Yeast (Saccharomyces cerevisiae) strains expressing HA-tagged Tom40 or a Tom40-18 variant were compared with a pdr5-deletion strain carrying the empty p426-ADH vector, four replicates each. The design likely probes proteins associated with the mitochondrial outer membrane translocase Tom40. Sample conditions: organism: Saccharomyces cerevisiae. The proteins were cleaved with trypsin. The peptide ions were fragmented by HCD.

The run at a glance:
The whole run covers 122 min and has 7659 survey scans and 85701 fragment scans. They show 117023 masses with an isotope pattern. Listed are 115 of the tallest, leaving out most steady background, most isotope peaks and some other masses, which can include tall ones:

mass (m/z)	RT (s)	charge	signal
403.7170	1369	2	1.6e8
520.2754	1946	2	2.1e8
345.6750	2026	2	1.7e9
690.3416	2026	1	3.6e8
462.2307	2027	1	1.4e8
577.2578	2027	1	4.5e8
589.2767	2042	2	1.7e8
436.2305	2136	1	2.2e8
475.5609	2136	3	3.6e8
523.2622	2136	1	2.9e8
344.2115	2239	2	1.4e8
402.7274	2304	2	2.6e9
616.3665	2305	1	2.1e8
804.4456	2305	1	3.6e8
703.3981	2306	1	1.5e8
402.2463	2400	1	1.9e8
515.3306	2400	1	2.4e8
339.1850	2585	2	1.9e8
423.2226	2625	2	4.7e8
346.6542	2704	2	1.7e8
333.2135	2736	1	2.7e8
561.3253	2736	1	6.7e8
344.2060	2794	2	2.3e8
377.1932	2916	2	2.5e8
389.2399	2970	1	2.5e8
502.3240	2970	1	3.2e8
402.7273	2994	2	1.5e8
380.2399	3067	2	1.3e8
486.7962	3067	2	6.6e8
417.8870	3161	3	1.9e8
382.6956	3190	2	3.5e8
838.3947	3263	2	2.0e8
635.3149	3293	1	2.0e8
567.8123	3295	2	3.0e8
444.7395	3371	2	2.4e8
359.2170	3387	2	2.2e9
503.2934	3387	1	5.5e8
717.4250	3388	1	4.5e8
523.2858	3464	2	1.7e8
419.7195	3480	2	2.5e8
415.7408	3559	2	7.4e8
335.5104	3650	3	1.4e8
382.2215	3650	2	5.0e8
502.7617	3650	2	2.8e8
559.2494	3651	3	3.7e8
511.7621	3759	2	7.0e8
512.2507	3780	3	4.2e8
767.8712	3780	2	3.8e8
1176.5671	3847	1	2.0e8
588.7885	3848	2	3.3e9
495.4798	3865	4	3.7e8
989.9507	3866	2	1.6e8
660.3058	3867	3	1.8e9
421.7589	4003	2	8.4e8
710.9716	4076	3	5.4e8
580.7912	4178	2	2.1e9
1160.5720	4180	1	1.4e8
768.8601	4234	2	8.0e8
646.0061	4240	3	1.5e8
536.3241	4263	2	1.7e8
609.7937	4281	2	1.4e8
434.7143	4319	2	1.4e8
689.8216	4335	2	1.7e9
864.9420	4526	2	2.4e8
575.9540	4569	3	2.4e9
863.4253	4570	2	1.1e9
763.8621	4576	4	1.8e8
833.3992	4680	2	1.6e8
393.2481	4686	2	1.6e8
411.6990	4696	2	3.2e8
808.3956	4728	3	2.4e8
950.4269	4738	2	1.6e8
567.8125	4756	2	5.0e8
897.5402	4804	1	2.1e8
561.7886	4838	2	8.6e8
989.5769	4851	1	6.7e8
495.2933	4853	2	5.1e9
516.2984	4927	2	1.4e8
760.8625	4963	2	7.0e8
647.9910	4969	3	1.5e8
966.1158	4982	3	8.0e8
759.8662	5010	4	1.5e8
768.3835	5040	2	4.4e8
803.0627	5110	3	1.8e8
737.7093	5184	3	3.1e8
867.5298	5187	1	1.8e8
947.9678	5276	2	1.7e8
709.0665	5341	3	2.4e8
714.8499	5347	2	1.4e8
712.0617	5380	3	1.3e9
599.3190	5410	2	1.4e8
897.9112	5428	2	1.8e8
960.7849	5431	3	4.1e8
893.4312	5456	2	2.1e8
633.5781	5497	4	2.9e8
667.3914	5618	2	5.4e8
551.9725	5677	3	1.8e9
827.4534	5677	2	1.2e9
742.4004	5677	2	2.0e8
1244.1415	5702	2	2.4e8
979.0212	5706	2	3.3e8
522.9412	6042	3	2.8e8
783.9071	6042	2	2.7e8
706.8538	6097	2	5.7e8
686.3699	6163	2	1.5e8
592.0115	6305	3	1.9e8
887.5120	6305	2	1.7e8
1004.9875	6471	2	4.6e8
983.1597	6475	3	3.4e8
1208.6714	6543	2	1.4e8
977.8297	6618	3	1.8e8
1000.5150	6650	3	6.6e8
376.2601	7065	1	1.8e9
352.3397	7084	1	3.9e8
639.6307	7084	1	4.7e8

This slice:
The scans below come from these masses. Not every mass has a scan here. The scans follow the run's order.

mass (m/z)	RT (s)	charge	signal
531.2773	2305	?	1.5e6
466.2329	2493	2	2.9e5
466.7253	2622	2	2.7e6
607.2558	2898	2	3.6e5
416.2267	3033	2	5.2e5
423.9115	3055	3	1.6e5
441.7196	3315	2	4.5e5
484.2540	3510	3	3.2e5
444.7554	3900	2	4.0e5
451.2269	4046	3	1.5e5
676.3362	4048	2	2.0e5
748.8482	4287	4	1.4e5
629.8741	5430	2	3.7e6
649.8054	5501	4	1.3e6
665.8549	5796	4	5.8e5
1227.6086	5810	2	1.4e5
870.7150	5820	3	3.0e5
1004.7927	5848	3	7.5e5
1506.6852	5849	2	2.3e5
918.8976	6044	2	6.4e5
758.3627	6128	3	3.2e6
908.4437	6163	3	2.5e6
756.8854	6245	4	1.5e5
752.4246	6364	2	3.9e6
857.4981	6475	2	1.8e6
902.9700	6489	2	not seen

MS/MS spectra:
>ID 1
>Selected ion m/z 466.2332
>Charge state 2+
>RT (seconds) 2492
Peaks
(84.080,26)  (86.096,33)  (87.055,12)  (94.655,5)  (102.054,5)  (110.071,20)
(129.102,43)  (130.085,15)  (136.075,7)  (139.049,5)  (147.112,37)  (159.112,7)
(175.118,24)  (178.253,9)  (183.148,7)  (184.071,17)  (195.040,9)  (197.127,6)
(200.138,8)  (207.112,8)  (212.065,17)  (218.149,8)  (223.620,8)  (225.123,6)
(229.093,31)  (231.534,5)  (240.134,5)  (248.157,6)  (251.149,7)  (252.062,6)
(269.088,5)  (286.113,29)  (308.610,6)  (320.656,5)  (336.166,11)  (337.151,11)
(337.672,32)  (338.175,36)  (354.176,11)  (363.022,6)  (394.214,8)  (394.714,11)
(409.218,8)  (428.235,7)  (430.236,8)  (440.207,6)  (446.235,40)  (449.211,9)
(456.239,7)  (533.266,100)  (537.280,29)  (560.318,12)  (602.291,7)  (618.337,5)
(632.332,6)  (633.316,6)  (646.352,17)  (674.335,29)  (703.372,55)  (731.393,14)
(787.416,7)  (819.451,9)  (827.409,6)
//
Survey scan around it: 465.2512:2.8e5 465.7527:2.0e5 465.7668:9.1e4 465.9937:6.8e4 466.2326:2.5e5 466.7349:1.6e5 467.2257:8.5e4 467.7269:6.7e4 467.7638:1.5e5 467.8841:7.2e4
Match: NNGISPSSR
Reliability: secure, 99%
Ion assignments:
L/I immonium: 86.096
a1: 87.055
y1: 175.118
b2-NH3: 212.065
y4++: 223.620
b2: 229.093
b3-NH3: 269.088
b3: 286.113
y4: 446.235
y5: 533.266
y6: 646.352
y7: 703.372

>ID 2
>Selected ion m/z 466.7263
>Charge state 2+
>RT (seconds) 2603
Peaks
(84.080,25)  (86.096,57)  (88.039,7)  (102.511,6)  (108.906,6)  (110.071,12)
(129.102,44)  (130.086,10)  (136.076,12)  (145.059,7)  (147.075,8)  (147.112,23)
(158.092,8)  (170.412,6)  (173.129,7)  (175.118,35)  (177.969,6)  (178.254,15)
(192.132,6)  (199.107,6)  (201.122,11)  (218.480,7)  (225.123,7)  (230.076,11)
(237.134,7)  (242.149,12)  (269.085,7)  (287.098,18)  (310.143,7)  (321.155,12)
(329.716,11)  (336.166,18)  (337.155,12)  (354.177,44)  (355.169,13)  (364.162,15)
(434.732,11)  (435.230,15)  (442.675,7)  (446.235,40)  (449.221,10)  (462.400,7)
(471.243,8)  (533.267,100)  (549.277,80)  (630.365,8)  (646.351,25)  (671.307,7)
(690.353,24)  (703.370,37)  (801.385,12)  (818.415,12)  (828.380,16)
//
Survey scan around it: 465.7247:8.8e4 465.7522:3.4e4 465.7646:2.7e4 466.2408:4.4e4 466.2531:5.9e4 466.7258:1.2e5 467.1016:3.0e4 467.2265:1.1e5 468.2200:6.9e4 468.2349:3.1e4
Compared with scan 1, the neutral mass is about 0.99 Da heavier. Shared peaks include that scan's y1, y4, y5, y6 and y7. Moved by the same mass: scan 1's b2 to 230.076, b3 to 287.098.
Match: NN(+0.98)GISPSSR
Reliability: probable, 95%
Runners-up: N(+0.98)NGISPSSR [outside chance, 5%]
Ion assignments for the leading candidate:
L/I immonium: 86.096
y1-NH3: 158.092
y1: 175.118
b2: 230.076
b3-H2O: 269.085
b3: 287.098
y4: 446.235
y5: 533.267
y6: 646.351
y7: 703.370

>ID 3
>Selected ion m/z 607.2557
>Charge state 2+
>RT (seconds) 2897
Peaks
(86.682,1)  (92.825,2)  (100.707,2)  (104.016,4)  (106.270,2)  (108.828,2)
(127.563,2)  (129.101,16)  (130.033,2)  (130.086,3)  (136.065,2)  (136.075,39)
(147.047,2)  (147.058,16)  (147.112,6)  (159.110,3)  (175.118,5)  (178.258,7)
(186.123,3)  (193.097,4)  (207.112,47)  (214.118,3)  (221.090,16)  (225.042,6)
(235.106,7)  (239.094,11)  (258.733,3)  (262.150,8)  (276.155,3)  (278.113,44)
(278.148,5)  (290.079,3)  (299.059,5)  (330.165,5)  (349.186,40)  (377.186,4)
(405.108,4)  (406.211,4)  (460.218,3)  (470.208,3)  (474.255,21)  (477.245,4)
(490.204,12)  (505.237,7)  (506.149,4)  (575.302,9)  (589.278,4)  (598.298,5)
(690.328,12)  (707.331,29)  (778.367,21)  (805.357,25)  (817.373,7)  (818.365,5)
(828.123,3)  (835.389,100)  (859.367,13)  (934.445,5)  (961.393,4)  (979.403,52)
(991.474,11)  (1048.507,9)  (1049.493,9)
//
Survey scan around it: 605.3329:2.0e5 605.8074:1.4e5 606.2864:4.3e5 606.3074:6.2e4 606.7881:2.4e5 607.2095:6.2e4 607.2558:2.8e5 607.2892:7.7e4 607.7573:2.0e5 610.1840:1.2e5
Match: AYC[+71.0371]DDTPTEK
Reliability: probable, 90%
Ion assignments:
y1-H2O: 129.101
y1-NH3: 130.086
Y immonium: 136.075
y1: 147.112
a2: 207.112
b2: 235.106
y2: 276.155
internal C[+71.0371]DD: 405.108
y4: 474.255
y8++: 490.204
y5: 575.302
y6: 690.328
y7: 805.357
y8-H2O: 961.393
y8: 979.403
Apparently also in the isolation window: YGGVGATTNESR, 2+, precursor 606.29. Ions: y1 175.118, b2 221.090, y2 262.150, b3 278.113, b6 505.237, b8 707.331, y7 778.367, y8 835.389, y10 991.474

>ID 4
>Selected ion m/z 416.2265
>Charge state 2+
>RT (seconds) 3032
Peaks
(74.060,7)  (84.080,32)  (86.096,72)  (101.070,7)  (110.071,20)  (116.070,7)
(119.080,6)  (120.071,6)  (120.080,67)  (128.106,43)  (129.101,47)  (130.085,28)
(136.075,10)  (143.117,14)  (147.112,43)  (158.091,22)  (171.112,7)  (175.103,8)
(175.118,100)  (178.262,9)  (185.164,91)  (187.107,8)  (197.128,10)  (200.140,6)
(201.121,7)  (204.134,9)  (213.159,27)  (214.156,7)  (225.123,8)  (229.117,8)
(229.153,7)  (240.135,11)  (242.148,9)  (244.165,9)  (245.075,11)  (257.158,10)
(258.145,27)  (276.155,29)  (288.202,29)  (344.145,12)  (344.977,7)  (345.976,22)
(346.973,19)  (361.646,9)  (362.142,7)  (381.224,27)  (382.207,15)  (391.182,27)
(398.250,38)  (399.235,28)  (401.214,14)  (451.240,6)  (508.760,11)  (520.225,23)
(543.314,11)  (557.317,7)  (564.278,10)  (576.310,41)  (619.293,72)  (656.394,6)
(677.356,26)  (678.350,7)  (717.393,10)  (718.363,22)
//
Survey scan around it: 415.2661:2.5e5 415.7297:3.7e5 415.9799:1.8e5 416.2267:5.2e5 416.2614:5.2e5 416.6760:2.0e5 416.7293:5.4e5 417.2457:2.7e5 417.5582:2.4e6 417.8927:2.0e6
Match: LVVEDEK
Reliability: probable, 95%
Ion assignments:
K-NH3 immonium: 84.080
L/I immonium: 86.096
y1-H2O: 129.101
y1-NH3: 130.085
y1: 147.112
a2: 185.164
b2: 213.159
y2-H2O: 258.145
y2: 276.155
internal VED: 344.145
y3: 391.182
y4: 520.225
y5: 619.293
y6: 718.363

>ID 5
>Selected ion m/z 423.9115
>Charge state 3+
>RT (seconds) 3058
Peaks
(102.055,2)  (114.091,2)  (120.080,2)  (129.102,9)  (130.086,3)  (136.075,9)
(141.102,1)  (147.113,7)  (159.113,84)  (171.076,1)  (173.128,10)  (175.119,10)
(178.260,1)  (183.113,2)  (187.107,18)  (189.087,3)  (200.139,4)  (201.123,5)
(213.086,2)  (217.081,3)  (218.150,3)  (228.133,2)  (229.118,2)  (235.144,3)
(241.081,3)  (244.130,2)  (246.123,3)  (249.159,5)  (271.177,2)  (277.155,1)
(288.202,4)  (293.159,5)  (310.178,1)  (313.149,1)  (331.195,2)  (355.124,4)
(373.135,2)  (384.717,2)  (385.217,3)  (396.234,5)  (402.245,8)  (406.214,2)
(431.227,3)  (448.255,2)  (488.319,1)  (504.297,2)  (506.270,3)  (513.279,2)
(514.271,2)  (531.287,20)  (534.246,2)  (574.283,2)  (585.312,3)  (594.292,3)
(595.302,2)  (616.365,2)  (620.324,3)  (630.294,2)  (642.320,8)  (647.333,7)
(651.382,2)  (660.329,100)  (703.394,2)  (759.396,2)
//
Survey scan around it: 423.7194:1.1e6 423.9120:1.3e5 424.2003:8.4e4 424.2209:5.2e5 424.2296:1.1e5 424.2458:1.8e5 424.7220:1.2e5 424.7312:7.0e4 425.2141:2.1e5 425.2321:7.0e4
Match: unknown

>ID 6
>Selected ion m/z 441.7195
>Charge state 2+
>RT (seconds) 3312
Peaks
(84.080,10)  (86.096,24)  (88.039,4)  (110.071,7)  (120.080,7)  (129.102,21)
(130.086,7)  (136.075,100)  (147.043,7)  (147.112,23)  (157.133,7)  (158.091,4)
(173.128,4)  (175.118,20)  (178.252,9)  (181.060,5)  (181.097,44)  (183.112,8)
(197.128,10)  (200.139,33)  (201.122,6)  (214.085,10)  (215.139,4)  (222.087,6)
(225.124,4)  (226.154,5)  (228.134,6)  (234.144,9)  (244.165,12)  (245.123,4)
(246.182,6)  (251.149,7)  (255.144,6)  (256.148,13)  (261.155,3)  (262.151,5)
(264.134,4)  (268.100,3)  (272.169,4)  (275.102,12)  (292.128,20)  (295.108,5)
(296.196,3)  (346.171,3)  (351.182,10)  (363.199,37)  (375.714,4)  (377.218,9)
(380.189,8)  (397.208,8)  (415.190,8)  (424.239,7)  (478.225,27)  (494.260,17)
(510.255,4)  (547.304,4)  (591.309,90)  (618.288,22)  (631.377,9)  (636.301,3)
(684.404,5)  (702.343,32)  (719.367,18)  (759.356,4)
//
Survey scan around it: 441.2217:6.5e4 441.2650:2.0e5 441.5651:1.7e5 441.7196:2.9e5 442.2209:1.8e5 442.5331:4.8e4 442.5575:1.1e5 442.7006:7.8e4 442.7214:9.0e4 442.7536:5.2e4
Match: YQLDTSR
Reliability: secure, 99%
Ion assignments:
L/I immonium: 86.096
D immonium: 88.039
Y immonium: 136.075
y1-NH3: 158.091
y1: 175.118
y2-NH3: 245.123
y2: 262.151
a2: 264.134
b2-NH3: 275.102
b2: 292.128
y3-NH3: 346.171
y6-H2O++: 351.182
y3: 363.199
a3: 377.218
y4: 478.225
y5: 591.309
y6-NH3: 702.343
y6: 719.367

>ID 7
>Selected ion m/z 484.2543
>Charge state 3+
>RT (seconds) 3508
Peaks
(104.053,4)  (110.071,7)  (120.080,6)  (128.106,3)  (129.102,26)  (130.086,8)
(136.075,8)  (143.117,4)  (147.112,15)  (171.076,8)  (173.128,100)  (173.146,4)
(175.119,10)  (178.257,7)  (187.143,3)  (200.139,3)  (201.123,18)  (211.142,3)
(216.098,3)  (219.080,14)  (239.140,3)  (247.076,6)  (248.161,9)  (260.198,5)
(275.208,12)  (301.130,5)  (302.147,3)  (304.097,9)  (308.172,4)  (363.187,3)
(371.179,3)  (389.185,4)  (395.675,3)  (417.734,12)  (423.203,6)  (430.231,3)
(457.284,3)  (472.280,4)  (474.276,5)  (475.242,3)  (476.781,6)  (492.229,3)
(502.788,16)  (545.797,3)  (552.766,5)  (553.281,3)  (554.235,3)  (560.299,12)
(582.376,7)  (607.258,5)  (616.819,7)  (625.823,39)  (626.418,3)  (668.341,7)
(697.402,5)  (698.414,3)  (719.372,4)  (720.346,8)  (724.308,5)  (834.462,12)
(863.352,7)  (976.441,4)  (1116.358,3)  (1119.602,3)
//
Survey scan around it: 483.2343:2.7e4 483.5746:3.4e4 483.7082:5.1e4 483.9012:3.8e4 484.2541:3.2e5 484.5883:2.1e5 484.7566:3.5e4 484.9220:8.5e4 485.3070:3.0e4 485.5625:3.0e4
Match: SIMDGIHDGHIKK
Reliability: secure, 99%
Ion assignments:
M immonium: 104.053
H immonium: 110.071
y1-H2O: 129.102
y1-NH3: 130.086
y1: 147.112
a2: 173.128
b2: 201.123
internal MD-CO: 219.080
internal MD: 247.076
y2: 275.208
internal MDG: 304.097
internal GIH: 308.172
y7++: 417.734
internal DGIH: 423.203
y8++: 474.276
y9++: 502.788
y10++: 560.299
y5: 582.376
y11-H2O++: 616.819
y11++: 625.823
y6: 697.402
y7: 834.462
y10: 1119.602

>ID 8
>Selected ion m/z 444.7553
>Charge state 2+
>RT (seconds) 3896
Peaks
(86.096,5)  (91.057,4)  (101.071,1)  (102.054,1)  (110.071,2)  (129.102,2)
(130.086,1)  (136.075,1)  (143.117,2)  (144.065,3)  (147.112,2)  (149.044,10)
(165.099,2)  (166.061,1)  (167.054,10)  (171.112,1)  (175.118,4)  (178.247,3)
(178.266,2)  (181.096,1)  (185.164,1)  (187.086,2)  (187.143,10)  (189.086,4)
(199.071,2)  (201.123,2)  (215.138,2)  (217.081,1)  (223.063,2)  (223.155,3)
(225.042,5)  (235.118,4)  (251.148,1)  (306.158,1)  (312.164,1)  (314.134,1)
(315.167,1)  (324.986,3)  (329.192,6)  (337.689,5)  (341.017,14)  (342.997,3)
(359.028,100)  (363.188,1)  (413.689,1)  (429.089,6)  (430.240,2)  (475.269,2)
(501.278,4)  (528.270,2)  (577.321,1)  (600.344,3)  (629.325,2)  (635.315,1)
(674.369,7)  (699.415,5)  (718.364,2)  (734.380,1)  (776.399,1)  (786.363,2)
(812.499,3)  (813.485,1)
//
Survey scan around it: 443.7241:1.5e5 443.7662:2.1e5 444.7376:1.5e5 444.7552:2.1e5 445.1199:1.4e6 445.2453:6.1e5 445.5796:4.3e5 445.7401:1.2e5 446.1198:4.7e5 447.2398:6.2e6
Match: TLPTITDK
Reliability: probable, 90%
Ion assignments:
L/I immonium: 86.096
y1-H2O: 129.102
y1-NH3: 130.086
y1: 147.112
a2: 187.143
b2: 215.138
y6++: 337.689
y3: 363.188
y5: 577.321
y6: 674.369

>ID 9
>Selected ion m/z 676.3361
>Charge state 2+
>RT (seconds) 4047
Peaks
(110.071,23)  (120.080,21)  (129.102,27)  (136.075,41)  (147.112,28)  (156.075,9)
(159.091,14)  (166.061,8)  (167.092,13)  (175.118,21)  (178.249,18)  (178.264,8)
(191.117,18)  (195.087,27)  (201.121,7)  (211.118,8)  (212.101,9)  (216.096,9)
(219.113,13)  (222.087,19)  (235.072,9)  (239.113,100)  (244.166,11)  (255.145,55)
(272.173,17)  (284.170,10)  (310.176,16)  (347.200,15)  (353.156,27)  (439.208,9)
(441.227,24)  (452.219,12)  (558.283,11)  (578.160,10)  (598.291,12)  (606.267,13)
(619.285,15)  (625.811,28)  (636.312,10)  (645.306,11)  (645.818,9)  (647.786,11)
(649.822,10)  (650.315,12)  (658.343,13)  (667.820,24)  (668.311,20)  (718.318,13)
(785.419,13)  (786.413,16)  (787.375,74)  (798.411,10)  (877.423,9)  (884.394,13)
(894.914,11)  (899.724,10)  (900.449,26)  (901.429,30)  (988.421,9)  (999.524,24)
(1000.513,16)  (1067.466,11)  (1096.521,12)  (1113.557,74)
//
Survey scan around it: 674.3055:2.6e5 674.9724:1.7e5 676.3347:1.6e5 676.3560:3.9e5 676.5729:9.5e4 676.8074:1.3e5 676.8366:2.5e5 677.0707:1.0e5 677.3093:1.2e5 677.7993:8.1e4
Match: THNVDVQTFYK
Reliability: secure, 99%
Ion assignments:
H immonium: 110.071
F immonium: 120.080
y1-H2O: 129.102
Y immonium: 136.075
y1: 147.112
a2: 211.118
b2: 239.113
y2: 310.176
b3: 353.156
b8-H2O++: 439.208
b4: 452.219
y10++: 625.811
precursor-NH3++: 667.820
y6: 785.419
b8-H2O: 877.423
y7: 900.449
y8: 999.524
y9-NH3: 1096.521
y9: 1113.557

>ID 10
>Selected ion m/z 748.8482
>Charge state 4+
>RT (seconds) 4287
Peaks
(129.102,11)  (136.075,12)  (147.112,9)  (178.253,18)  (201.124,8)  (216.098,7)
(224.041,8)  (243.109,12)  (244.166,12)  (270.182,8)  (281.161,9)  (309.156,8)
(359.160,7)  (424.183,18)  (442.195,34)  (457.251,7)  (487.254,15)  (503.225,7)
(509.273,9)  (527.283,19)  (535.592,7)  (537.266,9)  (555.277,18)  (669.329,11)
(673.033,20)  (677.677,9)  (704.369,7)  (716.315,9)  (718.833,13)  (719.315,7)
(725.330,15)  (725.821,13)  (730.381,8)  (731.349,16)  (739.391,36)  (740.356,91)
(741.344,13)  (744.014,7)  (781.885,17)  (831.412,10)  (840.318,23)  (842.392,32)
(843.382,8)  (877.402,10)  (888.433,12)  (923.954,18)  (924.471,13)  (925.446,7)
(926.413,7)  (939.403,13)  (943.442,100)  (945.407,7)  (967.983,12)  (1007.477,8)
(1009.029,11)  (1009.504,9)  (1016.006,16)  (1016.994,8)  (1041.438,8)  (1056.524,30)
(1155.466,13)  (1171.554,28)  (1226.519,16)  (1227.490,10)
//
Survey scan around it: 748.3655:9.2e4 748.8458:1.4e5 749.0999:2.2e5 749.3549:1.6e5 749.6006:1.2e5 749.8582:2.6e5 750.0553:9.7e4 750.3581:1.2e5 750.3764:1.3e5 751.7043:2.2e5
Match: NQIM(+15.99)DETNPSANVLNATDHSISHPENK
Reliability: probable, 90%
Ion assignments:
y1-H2O: 129.102
y1: 147.112
b2: 243.109
y4: 487.254
b4: 503.225
y19+++: 677.677
y13++: 725.330
y14++: 781.885
y15++: 831.412
y16++: 888.433
y17++: 923.954
y19-NH3++: 1007.477
y19++: 1016.006
b9-H2O: 1041.438

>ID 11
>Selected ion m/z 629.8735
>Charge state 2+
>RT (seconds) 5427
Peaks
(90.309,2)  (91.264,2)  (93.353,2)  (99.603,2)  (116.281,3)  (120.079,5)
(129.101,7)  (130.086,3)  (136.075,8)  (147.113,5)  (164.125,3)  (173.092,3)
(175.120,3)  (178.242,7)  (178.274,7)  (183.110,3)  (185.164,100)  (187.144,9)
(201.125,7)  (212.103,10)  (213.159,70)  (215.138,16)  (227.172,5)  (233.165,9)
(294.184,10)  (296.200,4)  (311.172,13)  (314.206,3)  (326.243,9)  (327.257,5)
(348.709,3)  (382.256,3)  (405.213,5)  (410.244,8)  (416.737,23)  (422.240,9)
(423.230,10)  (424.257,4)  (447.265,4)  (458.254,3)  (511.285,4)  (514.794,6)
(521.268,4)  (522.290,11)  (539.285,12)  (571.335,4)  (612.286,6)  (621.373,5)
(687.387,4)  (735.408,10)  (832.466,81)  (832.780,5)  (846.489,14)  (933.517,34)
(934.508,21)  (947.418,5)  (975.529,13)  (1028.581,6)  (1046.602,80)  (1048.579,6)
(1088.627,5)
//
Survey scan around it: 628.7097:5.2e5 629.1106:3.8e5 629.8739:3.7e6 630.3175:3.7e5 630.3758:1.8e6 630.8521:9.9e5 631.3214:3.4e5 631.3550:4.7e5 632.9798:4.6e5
Match: VILTPNVVEFK
Reliability: secure, 99%
Ion assignments:
F immonium: 120.079
y1-NH3: 130.086
y1: 147.113
a2: 185.164
internal PN: 212.103
b2: 213.159
y2: 294.184
internal PNV: 311.172
b3: 326.243
y3-H2O: 405.213
internal PNVV: 410.244
y7++: 416.737
y3: 423.230
y8-H2O++: 458.254
y9-H2O++: 514.794
y4: 522.290
internal PNVVE: 539.285
y10-H2O++: 571.335
y5: 621.373
y6: 735.408
y7: 832.466
y8: 933.517
y9-H2O: 1028.581
y9: 1046.602

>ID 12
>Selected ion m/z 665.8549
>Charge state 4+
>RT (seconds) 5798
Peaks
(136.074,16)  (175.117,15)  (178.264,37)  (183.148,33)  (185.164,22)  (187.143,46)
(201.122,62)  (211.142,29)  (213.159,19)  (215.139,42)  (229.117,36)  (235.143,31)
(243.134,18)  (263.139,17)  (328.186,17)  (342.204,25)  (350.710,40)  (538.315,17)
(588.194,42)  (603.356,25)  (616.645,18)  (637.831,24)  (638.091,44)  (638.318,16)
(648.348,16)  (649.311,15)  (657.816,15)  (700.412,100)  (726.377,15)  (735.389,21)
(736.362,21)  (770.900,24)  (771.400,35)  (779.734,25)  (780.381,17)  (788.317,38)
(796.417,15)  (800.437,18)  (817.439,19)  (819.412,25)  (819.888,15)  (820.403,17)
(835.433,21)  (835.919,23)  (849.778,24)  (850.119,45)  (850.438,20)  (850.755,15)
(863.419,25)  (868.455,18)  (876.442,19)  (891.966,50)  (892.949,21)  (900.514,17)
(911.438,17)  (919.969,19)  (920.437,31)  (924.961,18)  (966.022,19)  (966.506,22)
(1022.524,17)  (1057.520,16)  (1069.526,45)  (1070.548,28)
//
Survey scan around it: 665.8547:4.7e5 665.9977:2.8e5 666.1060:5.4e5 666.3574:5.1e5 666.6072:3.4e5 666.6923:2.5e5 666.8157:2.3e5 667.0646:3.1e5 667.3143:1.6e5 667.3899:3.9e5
Match: IPIGYWHVEDGKHLDSLPFAPLR
Reliability: probable, 90%
Ion assignments:
Y immonium: 136.074
y1: 175.117
a2: 183.148
b2: 211.142
y6-NH3++: 342.204
y6++: 350.710
y5: 603.356
b16+++: 616.645
y6: 700.412
y20+++: 779.734
y21+++: 817.439
y22+++: 849.778
y22+++ isotope: 850.119
y8: 900.514
y17++: 966.022
b8: 966.506

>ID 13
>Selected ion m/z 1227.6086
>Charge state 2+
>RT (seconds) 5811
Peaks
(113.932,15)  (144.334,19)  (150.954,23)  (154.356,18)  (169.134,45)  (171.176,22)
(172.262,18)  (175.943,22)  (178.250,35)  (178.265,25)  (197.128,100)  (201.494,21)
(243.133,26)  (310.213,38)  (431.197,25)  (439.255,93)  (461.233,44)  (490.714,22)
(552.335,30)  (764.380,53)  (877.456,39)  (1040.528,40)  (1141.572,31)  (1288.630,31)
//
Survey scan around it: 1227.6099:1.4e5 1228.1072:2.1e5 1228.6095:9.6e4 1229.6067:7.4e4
Match: PVIEINDQEQFTYLTTTAAGDK
Reliability: probable, 90%
Ion assignments:
a2: 169.134
b2: 197.128
internal IE: 243.133
b3: 310.213
b4: 439.255
y5: 461.233
b5: 552.335
y8: 764.380
y9: 877.456
y10: 1040.528
y11: 1141.572
y12: 1288.630

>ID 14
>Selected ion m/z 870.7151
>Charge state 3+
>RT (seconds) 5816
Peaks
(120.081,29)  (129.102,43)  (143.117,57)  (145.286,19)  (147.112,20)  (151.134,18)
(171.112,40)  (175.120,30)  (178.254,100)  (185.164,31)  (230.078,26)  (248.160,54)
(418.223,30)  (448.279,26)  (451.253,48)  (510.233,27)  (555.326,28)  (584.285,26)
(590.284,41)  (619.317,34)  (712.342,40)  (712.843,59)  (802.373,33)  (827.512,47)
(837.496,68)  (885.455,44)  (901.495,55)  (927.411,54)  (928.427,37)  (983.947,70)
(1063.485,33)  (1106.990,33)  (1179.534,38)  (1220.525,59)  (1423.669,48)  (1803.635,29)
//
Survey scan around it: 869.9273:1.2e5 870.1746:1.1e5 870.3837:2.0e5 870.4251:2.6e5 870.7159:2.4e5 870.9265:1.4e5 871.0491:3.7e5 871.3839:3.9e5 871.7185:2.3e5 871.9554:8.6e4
Match: VANDDEIDEADPFHDFNSMSLTK
Reliability: probable, 90%
Ion assignments:
F immonium: 120.081
y1-H2O: 129.102
a2: 143.117
y1: 147.112
b2: 171.112
y2: 248.160
y4: 448.279
y10++: 590.284
y12++: 712.342
y12++ isotope: 712.843
y16++: 927.411
y17++: 983.947
y10: 1179.534
y21++: 1220.525
y12: 1423.669

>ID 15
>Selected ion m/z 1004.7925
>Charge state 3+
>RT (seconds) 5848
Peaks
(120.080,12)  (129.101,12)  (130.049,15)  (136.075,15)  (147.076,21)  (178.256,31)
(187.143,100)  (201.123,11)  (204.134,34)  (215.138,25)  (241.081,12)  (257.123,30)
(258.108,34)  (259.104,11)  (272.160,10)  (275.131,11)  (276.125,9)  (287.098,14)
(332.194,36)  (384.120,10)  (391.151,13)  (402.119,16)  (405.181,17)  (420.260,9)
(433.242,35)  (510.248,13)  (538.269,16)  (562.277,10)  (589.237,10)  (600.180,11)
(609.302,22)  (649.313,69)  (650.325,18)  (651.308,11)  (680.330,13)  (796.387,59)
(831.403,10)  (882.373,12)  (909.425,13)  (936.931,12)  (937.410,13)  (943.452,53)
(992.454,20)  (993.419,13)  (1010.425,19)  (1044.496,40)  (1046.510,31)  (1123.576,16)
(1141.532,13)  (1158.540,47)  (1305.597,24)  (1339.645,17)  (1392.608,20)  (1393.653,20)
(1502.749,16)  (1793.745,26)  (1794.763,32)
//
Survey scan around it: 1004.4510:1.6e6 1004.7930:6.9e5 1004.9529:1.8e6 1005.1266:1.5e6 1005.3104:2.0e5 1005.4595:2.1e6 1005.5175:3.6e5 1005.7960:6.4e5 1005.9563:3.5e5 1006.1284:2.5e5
Match: VSDHVAANDTITDYGNQAIQYANEFQQ
Reliability: probable, 90%
Ion assignments:
F immonium: 120.080
y1-NH3: 130.049
Y immonium: 136.075
y1: 147.076
y2-NH3: 258.108
y2: 275.131
y3-NH3: 405.181
b5: 538.269
b11++: 562.277
b6: 609.302
b7: 680.330
y7-NH3: 882.373
b9: 909.425
b18++: 936.931
b10-H2O: 992.454
b10-NH3: 993.419
y8-NH3: 1010.425
y11: 1339.645

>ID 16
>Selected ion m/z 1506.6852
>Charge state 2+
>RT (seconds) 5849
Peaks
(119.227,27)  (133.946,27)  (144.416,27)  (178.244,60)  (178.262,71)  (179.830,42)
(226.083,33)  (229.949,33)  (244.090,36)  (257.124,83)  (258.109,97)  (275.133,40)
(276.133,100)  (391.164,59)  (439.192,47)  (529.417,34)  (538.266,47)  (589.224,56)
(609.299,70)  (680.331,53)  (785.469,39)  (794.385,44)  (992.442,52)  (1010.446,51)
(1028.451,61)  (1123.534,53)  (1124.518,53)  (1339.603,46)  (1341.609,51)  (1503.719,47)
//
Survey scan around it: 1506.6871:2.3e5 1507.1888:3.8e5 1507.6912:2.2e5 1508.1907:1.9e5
The same neutral mass as scan 15, in a different charge state and at about the same time. Shared peaks include scan 15's b5, b6, b7 and y2.
Match: VSDHVAANDTITDYGNQAIQYANEFQQ
Reliability: probable, 90%
Ion assignments:
y2-H2O: 257.124
y2-NH3: 258.109
y2: 275.133
b4: 439.192
b5: 538.266
b6: 609.299
b7: 680.331
b8: 794.385
b10-H2O: 992.442
b10: 1010.446
b11: 1123.534
b13: 1339.603

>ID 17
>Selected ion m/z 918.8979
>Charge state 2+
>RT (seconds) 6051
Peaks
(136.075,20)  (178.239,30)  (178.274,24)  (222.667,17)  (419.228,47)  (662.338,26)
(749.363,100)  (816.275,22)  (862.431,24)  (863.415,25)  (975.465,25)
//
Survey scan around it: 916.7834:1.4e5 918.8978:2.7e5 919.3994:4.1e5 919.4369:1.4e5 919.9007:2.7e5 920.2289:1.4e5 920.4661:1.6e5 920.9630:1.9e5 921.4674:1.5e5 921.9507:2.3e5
Match: DNVRYTLENDPEEGAD
Reliability: outside chance, 35%
Ion assignments:
Y immonium: 136.075
b6: 749.363
b7: 862.431

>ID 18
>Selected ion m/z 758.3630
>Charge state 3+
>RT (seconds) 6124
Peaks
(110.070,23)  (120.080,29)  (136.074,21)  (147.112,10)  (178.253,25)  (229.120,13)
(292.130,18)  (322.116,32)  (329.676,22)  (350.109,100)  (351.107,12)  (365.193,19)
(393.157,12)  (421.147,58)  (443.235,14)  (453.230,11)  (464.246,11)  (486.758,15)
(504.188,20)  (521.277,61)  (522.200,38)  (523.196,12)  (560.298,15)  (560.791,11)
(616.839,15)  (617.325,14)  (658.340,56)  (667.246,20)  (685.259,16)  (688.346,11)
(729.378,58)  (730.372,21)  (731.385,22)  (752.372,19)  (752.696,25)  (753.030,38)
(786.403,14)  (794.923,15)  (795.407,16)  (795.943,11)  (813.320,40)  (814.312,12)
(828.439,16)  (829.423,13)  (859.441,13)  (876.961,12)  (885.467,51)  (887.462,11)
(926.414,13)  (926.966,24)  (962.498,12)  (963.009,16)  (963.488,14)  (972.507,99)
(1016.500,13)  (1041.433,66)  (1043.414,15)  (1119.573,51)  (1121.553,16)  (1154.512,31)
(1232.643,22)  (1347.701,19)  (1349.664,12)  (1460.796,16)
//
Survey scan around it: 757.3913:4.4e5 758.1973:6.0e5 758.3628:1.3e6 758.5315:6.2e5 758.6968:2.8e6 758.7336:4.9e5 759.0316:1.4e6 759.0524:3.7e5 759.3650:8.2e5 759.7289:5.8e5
Match: DN(-17.03)HATYQLDLFSGVAHGFAAR
Reliability: favoured, 70%
Ion assignments:
H immonium: 110.070
F immonium: 120.080
Y immonium: 136.074
internal LD: 229.120
internal YQ: 292.130
a3: 322.116
y6++: 329.676
b3: 350.109
y7++: 365.193
b4: 421.147
y9++: 443.235
y10++: 486.758
b5-H2O: 504.188
y5: 521.277
b5: 522.200
y11++: 560.298
y12++: 616.839
y6: 658.340
b6-H2O: 667.246
b6: 685.259
y7: 729.378
precursor-H2O+++: 752.372
precursor-NH3+++: 752.696
precursor-NH3+++ isotope: 753.030
y15-NH3++: 786.403
y15++: 794.923
b7: 813.320
y8: 828.439
y9: 885.467
b8: 926.414
y17++: 926.966
y18++: 962.498
y10: 972.507
b9: 1041.433
y11: 1119.573
b10: 1154.512
y12: 1232.643
y13: 1347.701

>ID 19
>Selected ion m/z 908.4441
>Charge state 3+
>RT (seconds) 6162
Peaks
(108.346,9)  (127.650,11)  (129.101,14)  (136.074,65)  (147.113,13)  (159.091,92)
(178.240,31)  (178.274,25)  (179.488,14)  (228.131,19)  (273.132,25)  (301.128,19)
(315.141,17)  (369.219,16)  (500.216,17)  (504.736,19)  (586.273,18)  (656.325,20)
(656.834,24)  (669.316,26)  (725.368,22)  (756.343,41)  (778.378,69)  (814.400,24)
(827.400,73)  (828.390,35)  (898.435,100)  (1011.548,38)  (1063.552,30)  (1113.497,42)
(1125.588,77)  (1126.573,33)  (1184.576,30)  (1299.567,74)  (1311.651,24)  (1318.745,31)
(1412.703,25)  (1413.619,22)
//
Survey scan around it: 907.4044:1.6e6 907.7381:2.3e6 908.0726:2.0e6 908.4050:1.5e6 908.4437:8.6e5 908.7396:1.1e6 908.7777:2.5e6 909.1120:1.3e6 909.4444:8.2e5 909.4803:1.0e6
Match: KLEAAAQDAINWLDASQAASTEEYK
Reliability: probable, 90%
Ion assignments:
y1-H2O: 129.101
Y immonium: 136.074
y1: 147.113
W immonium: 159.091
internal NW-CO: 273.132
internal NW: 301.128
y9-H2O++: 504.736
b12++: 656.325
y5: 669.316
y6: 756.343
b10: 1011.548
y10: 1113.497
b11: 1125.588
y12: 1299.567
b12: 1311.651

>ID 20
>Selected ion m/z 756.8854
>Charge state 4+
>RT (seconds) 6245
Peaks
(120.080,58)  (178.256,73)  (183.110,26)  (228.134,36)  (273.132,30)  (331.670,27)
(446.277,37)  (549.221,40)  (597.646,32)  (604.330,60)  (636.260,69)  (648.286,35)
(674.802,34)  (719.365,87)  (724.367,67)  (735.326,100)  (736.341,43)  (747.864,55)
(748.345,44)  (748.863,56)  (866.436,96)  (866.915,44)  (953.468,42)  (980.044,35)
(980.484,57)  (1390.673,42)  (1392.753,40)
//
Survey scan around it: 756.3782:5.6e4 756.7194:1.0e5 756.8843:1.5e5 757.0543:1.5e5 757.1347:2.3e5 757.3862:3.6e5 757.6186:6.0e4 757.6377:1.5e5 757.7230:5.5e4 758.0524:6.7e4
Match: INSNQDIHLDSFHLPINLSFDSAASIR
Reliability: uncertain, 60%
Ion assignments:
F immonium: 120.080
b2: 228.134
y4: 446.277
y7: 719.365
y8: 866.436
y9: 953.468
y25-NH3++: 1390.673

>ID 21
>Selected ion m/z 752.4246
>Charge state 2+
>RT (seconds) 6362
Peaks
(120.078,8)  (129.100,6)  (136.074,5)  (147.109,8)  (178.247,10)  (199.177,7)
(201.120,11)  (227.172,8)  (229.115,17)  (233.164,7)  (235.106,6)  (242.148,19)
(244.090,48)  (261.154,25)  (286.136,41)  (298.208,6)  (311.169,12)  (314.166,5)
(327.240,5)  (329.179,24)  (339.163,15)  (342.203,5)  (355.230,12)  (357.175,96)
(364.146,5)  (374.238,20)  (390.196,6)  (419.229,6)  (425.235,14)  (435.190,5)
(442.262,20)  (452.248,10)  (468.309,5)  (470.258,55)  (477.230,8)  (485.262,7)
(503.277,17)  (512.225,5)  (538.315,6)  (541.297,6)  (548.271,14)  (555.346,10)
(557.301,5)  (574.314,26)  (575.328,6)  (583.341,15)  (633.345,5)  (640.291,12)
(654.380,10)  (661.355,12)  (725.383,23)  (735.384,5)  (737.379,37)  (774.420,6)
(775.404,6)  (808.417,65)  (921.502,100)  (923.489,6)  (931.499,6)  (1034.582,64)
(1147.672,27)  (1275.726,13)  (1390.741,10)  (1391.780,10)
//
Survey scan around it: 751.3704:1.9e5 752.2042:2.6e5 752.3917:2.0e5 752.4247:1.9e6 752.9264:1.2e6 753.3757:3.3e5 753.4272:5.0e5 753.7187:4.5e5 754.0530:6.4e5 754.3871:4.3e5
Match: IDGALILAYAELNK
Reliability: secure, 99%
Ion assignments:
Y immonium: 136.074
y1: 147.109
a2: 201.120
internal LI: 227.172
b2: 229.115
internal AY: 235.106
internal GAL: 242.148
internal DGA: 244.090
y2: 261.154
b3: 286.136
internal ALI: 298.208
a4: 329.179
b4-H2O: 339.163
internal GALI: 355.230
b4: 357.175
internal YAE: 364.146
y3: 374.238
internal LAYA: 419.229
a5: 442.262
b5-H2O: 452.248
b5: 470.258
internal YAEL: 477.230
y4-H2O: 485.262
y4: 503.277
a6: 555.346
y5: 574.314
b6: 583.341
y6: 737.379
y7: 808.417
y8: 921.502
y9: 1034.582
y10: 1147.672
y12: 1275.726
y13: 1390.741

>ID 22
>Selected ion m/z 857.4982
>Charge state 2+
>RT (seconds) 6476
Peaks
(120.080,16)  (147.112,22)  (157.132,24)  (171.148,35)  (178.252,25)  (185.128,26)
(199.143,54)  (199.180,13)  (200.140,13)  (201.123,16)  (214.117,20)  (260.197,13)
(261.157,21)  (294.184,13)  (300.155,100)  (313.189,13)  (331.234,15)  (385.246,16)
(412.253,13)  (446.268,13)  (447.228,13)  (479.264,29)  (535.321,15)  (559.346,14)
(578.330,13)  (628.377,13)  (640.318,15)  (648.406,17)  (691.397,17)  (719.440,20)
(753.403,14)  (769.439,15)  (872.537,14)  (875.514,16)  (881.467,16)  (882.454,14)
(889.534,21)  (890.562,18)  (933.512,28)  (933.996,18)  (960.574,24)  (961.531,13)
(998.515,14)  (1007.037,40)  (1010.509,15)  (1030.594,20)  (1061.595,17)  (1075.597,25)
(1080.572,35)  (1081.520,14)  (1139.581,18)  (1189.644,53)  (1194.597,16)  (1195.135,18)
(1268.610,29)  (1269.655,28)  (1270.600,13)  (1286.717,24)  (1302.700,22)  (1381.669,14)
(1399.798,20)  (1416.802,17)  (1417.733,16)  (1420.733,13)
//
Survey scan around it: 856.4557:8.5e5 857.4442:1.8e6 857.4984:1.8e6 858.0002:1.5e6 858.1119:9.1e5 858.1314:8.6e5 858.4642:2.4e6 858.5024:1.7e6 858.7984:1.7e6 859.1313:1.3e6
Match: VVVNLNDAGLALQLFK
Reliability: secure, 99%
Ion assignments:
F immonium: 120.080
y1: 147.112
a2: 171.148
b2: 199.143
y2: 294.184
b4: 412.253
y4: 535.321
y5: 648.406
y6: 719.440
y8-NH3: 872.537
b9: 882.454
y8: 889.534
y9: 960.574
y10: 1075.597
y11: 1189.644
y13: 1416.802
Apparently also in the isolation window: IADLFFSQNHIQQGTSLLLDALK, 3+, precursor 858.13. Ions: b2 185.128, y2 260.197, b3 300.155, y3 331.234, y12 1286.717, y13 1399.798

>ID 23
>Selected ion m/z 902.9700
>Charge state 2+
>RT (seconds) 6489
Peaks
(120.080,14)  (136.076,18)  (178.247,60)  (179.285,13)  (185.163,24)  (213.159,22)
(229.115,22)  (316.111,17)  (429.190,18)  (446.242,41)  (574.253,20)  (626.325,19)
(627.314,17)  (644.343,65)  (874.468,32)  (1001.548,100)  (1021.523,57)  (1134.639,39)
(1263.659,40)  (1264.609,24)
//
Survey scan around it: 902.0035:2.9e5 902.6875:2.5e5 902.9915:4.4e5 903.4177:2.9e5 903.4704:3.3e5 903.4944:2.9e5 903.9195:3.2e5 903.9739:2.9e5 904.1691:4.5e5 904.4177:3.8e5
Match: IDEAIELFEDSAILAR
Reliability: probable, 90%
Ion assignments:
F immonium: 120.080
b2: 229.115
internal DEA: 316.111
b4: 429.190
y8: 874.468
y9: 1021.523
y11: 1263.659

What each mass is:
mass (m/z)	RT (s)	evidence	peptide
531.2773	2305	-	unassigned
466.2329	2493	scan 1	NNGISPSSR
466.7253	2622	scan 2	NN(+0.98)GISPSSR (site uncertain)
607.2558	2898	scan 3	AYC[+71.0371]DDTPTEK
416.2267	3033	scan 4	LVVEDEK
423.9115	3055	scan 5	unassigned
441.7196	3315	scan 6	YQLDTSR
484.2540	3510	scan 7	SIMDGIHDGHIKK
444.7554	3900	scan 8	TLPTITDK
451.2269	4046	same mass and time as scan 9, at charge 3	THNVDVQTFYK
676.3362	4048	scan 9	THNVDVQTFYK
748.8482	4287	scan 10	NQIM(+15.99)DETNPSANVLNATDHSISHPENK
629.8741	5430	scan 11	VILTPNVVEFK
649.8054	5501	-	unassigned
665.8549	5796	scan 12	IPIGYWHVEDGKHLDSLPFAPLR
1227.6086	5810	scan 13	PVIEINDQEQFTYLTTTAAGDK
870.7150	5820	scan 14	VANDDEIDEADPFHDFNSMSLTK
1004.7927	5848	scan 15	VSDHVAANDTITDYGNQAIQYANEFQQ
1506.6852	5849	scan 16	VSDHVAANDTITDYGNQAIQYANEFQQ
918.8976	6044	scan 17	DNVRYTLENDPEEGAD (only a guess)
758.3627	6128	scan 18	DN(-17.03)HATYQLDLFSGVAHGFAAR (uncertain)
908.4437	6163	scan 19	KLEAAAQDAINWLDASQAASTEEYK
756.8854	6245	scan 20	INSNQDIHLDSFHLPINLSFDSAASIR (uncertain)
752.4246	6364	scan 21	IDGALILAYAELNK
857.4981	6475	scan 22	VVVNLNDAGLALQLFK
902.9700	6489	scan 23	IDEAIELFEDSAILAR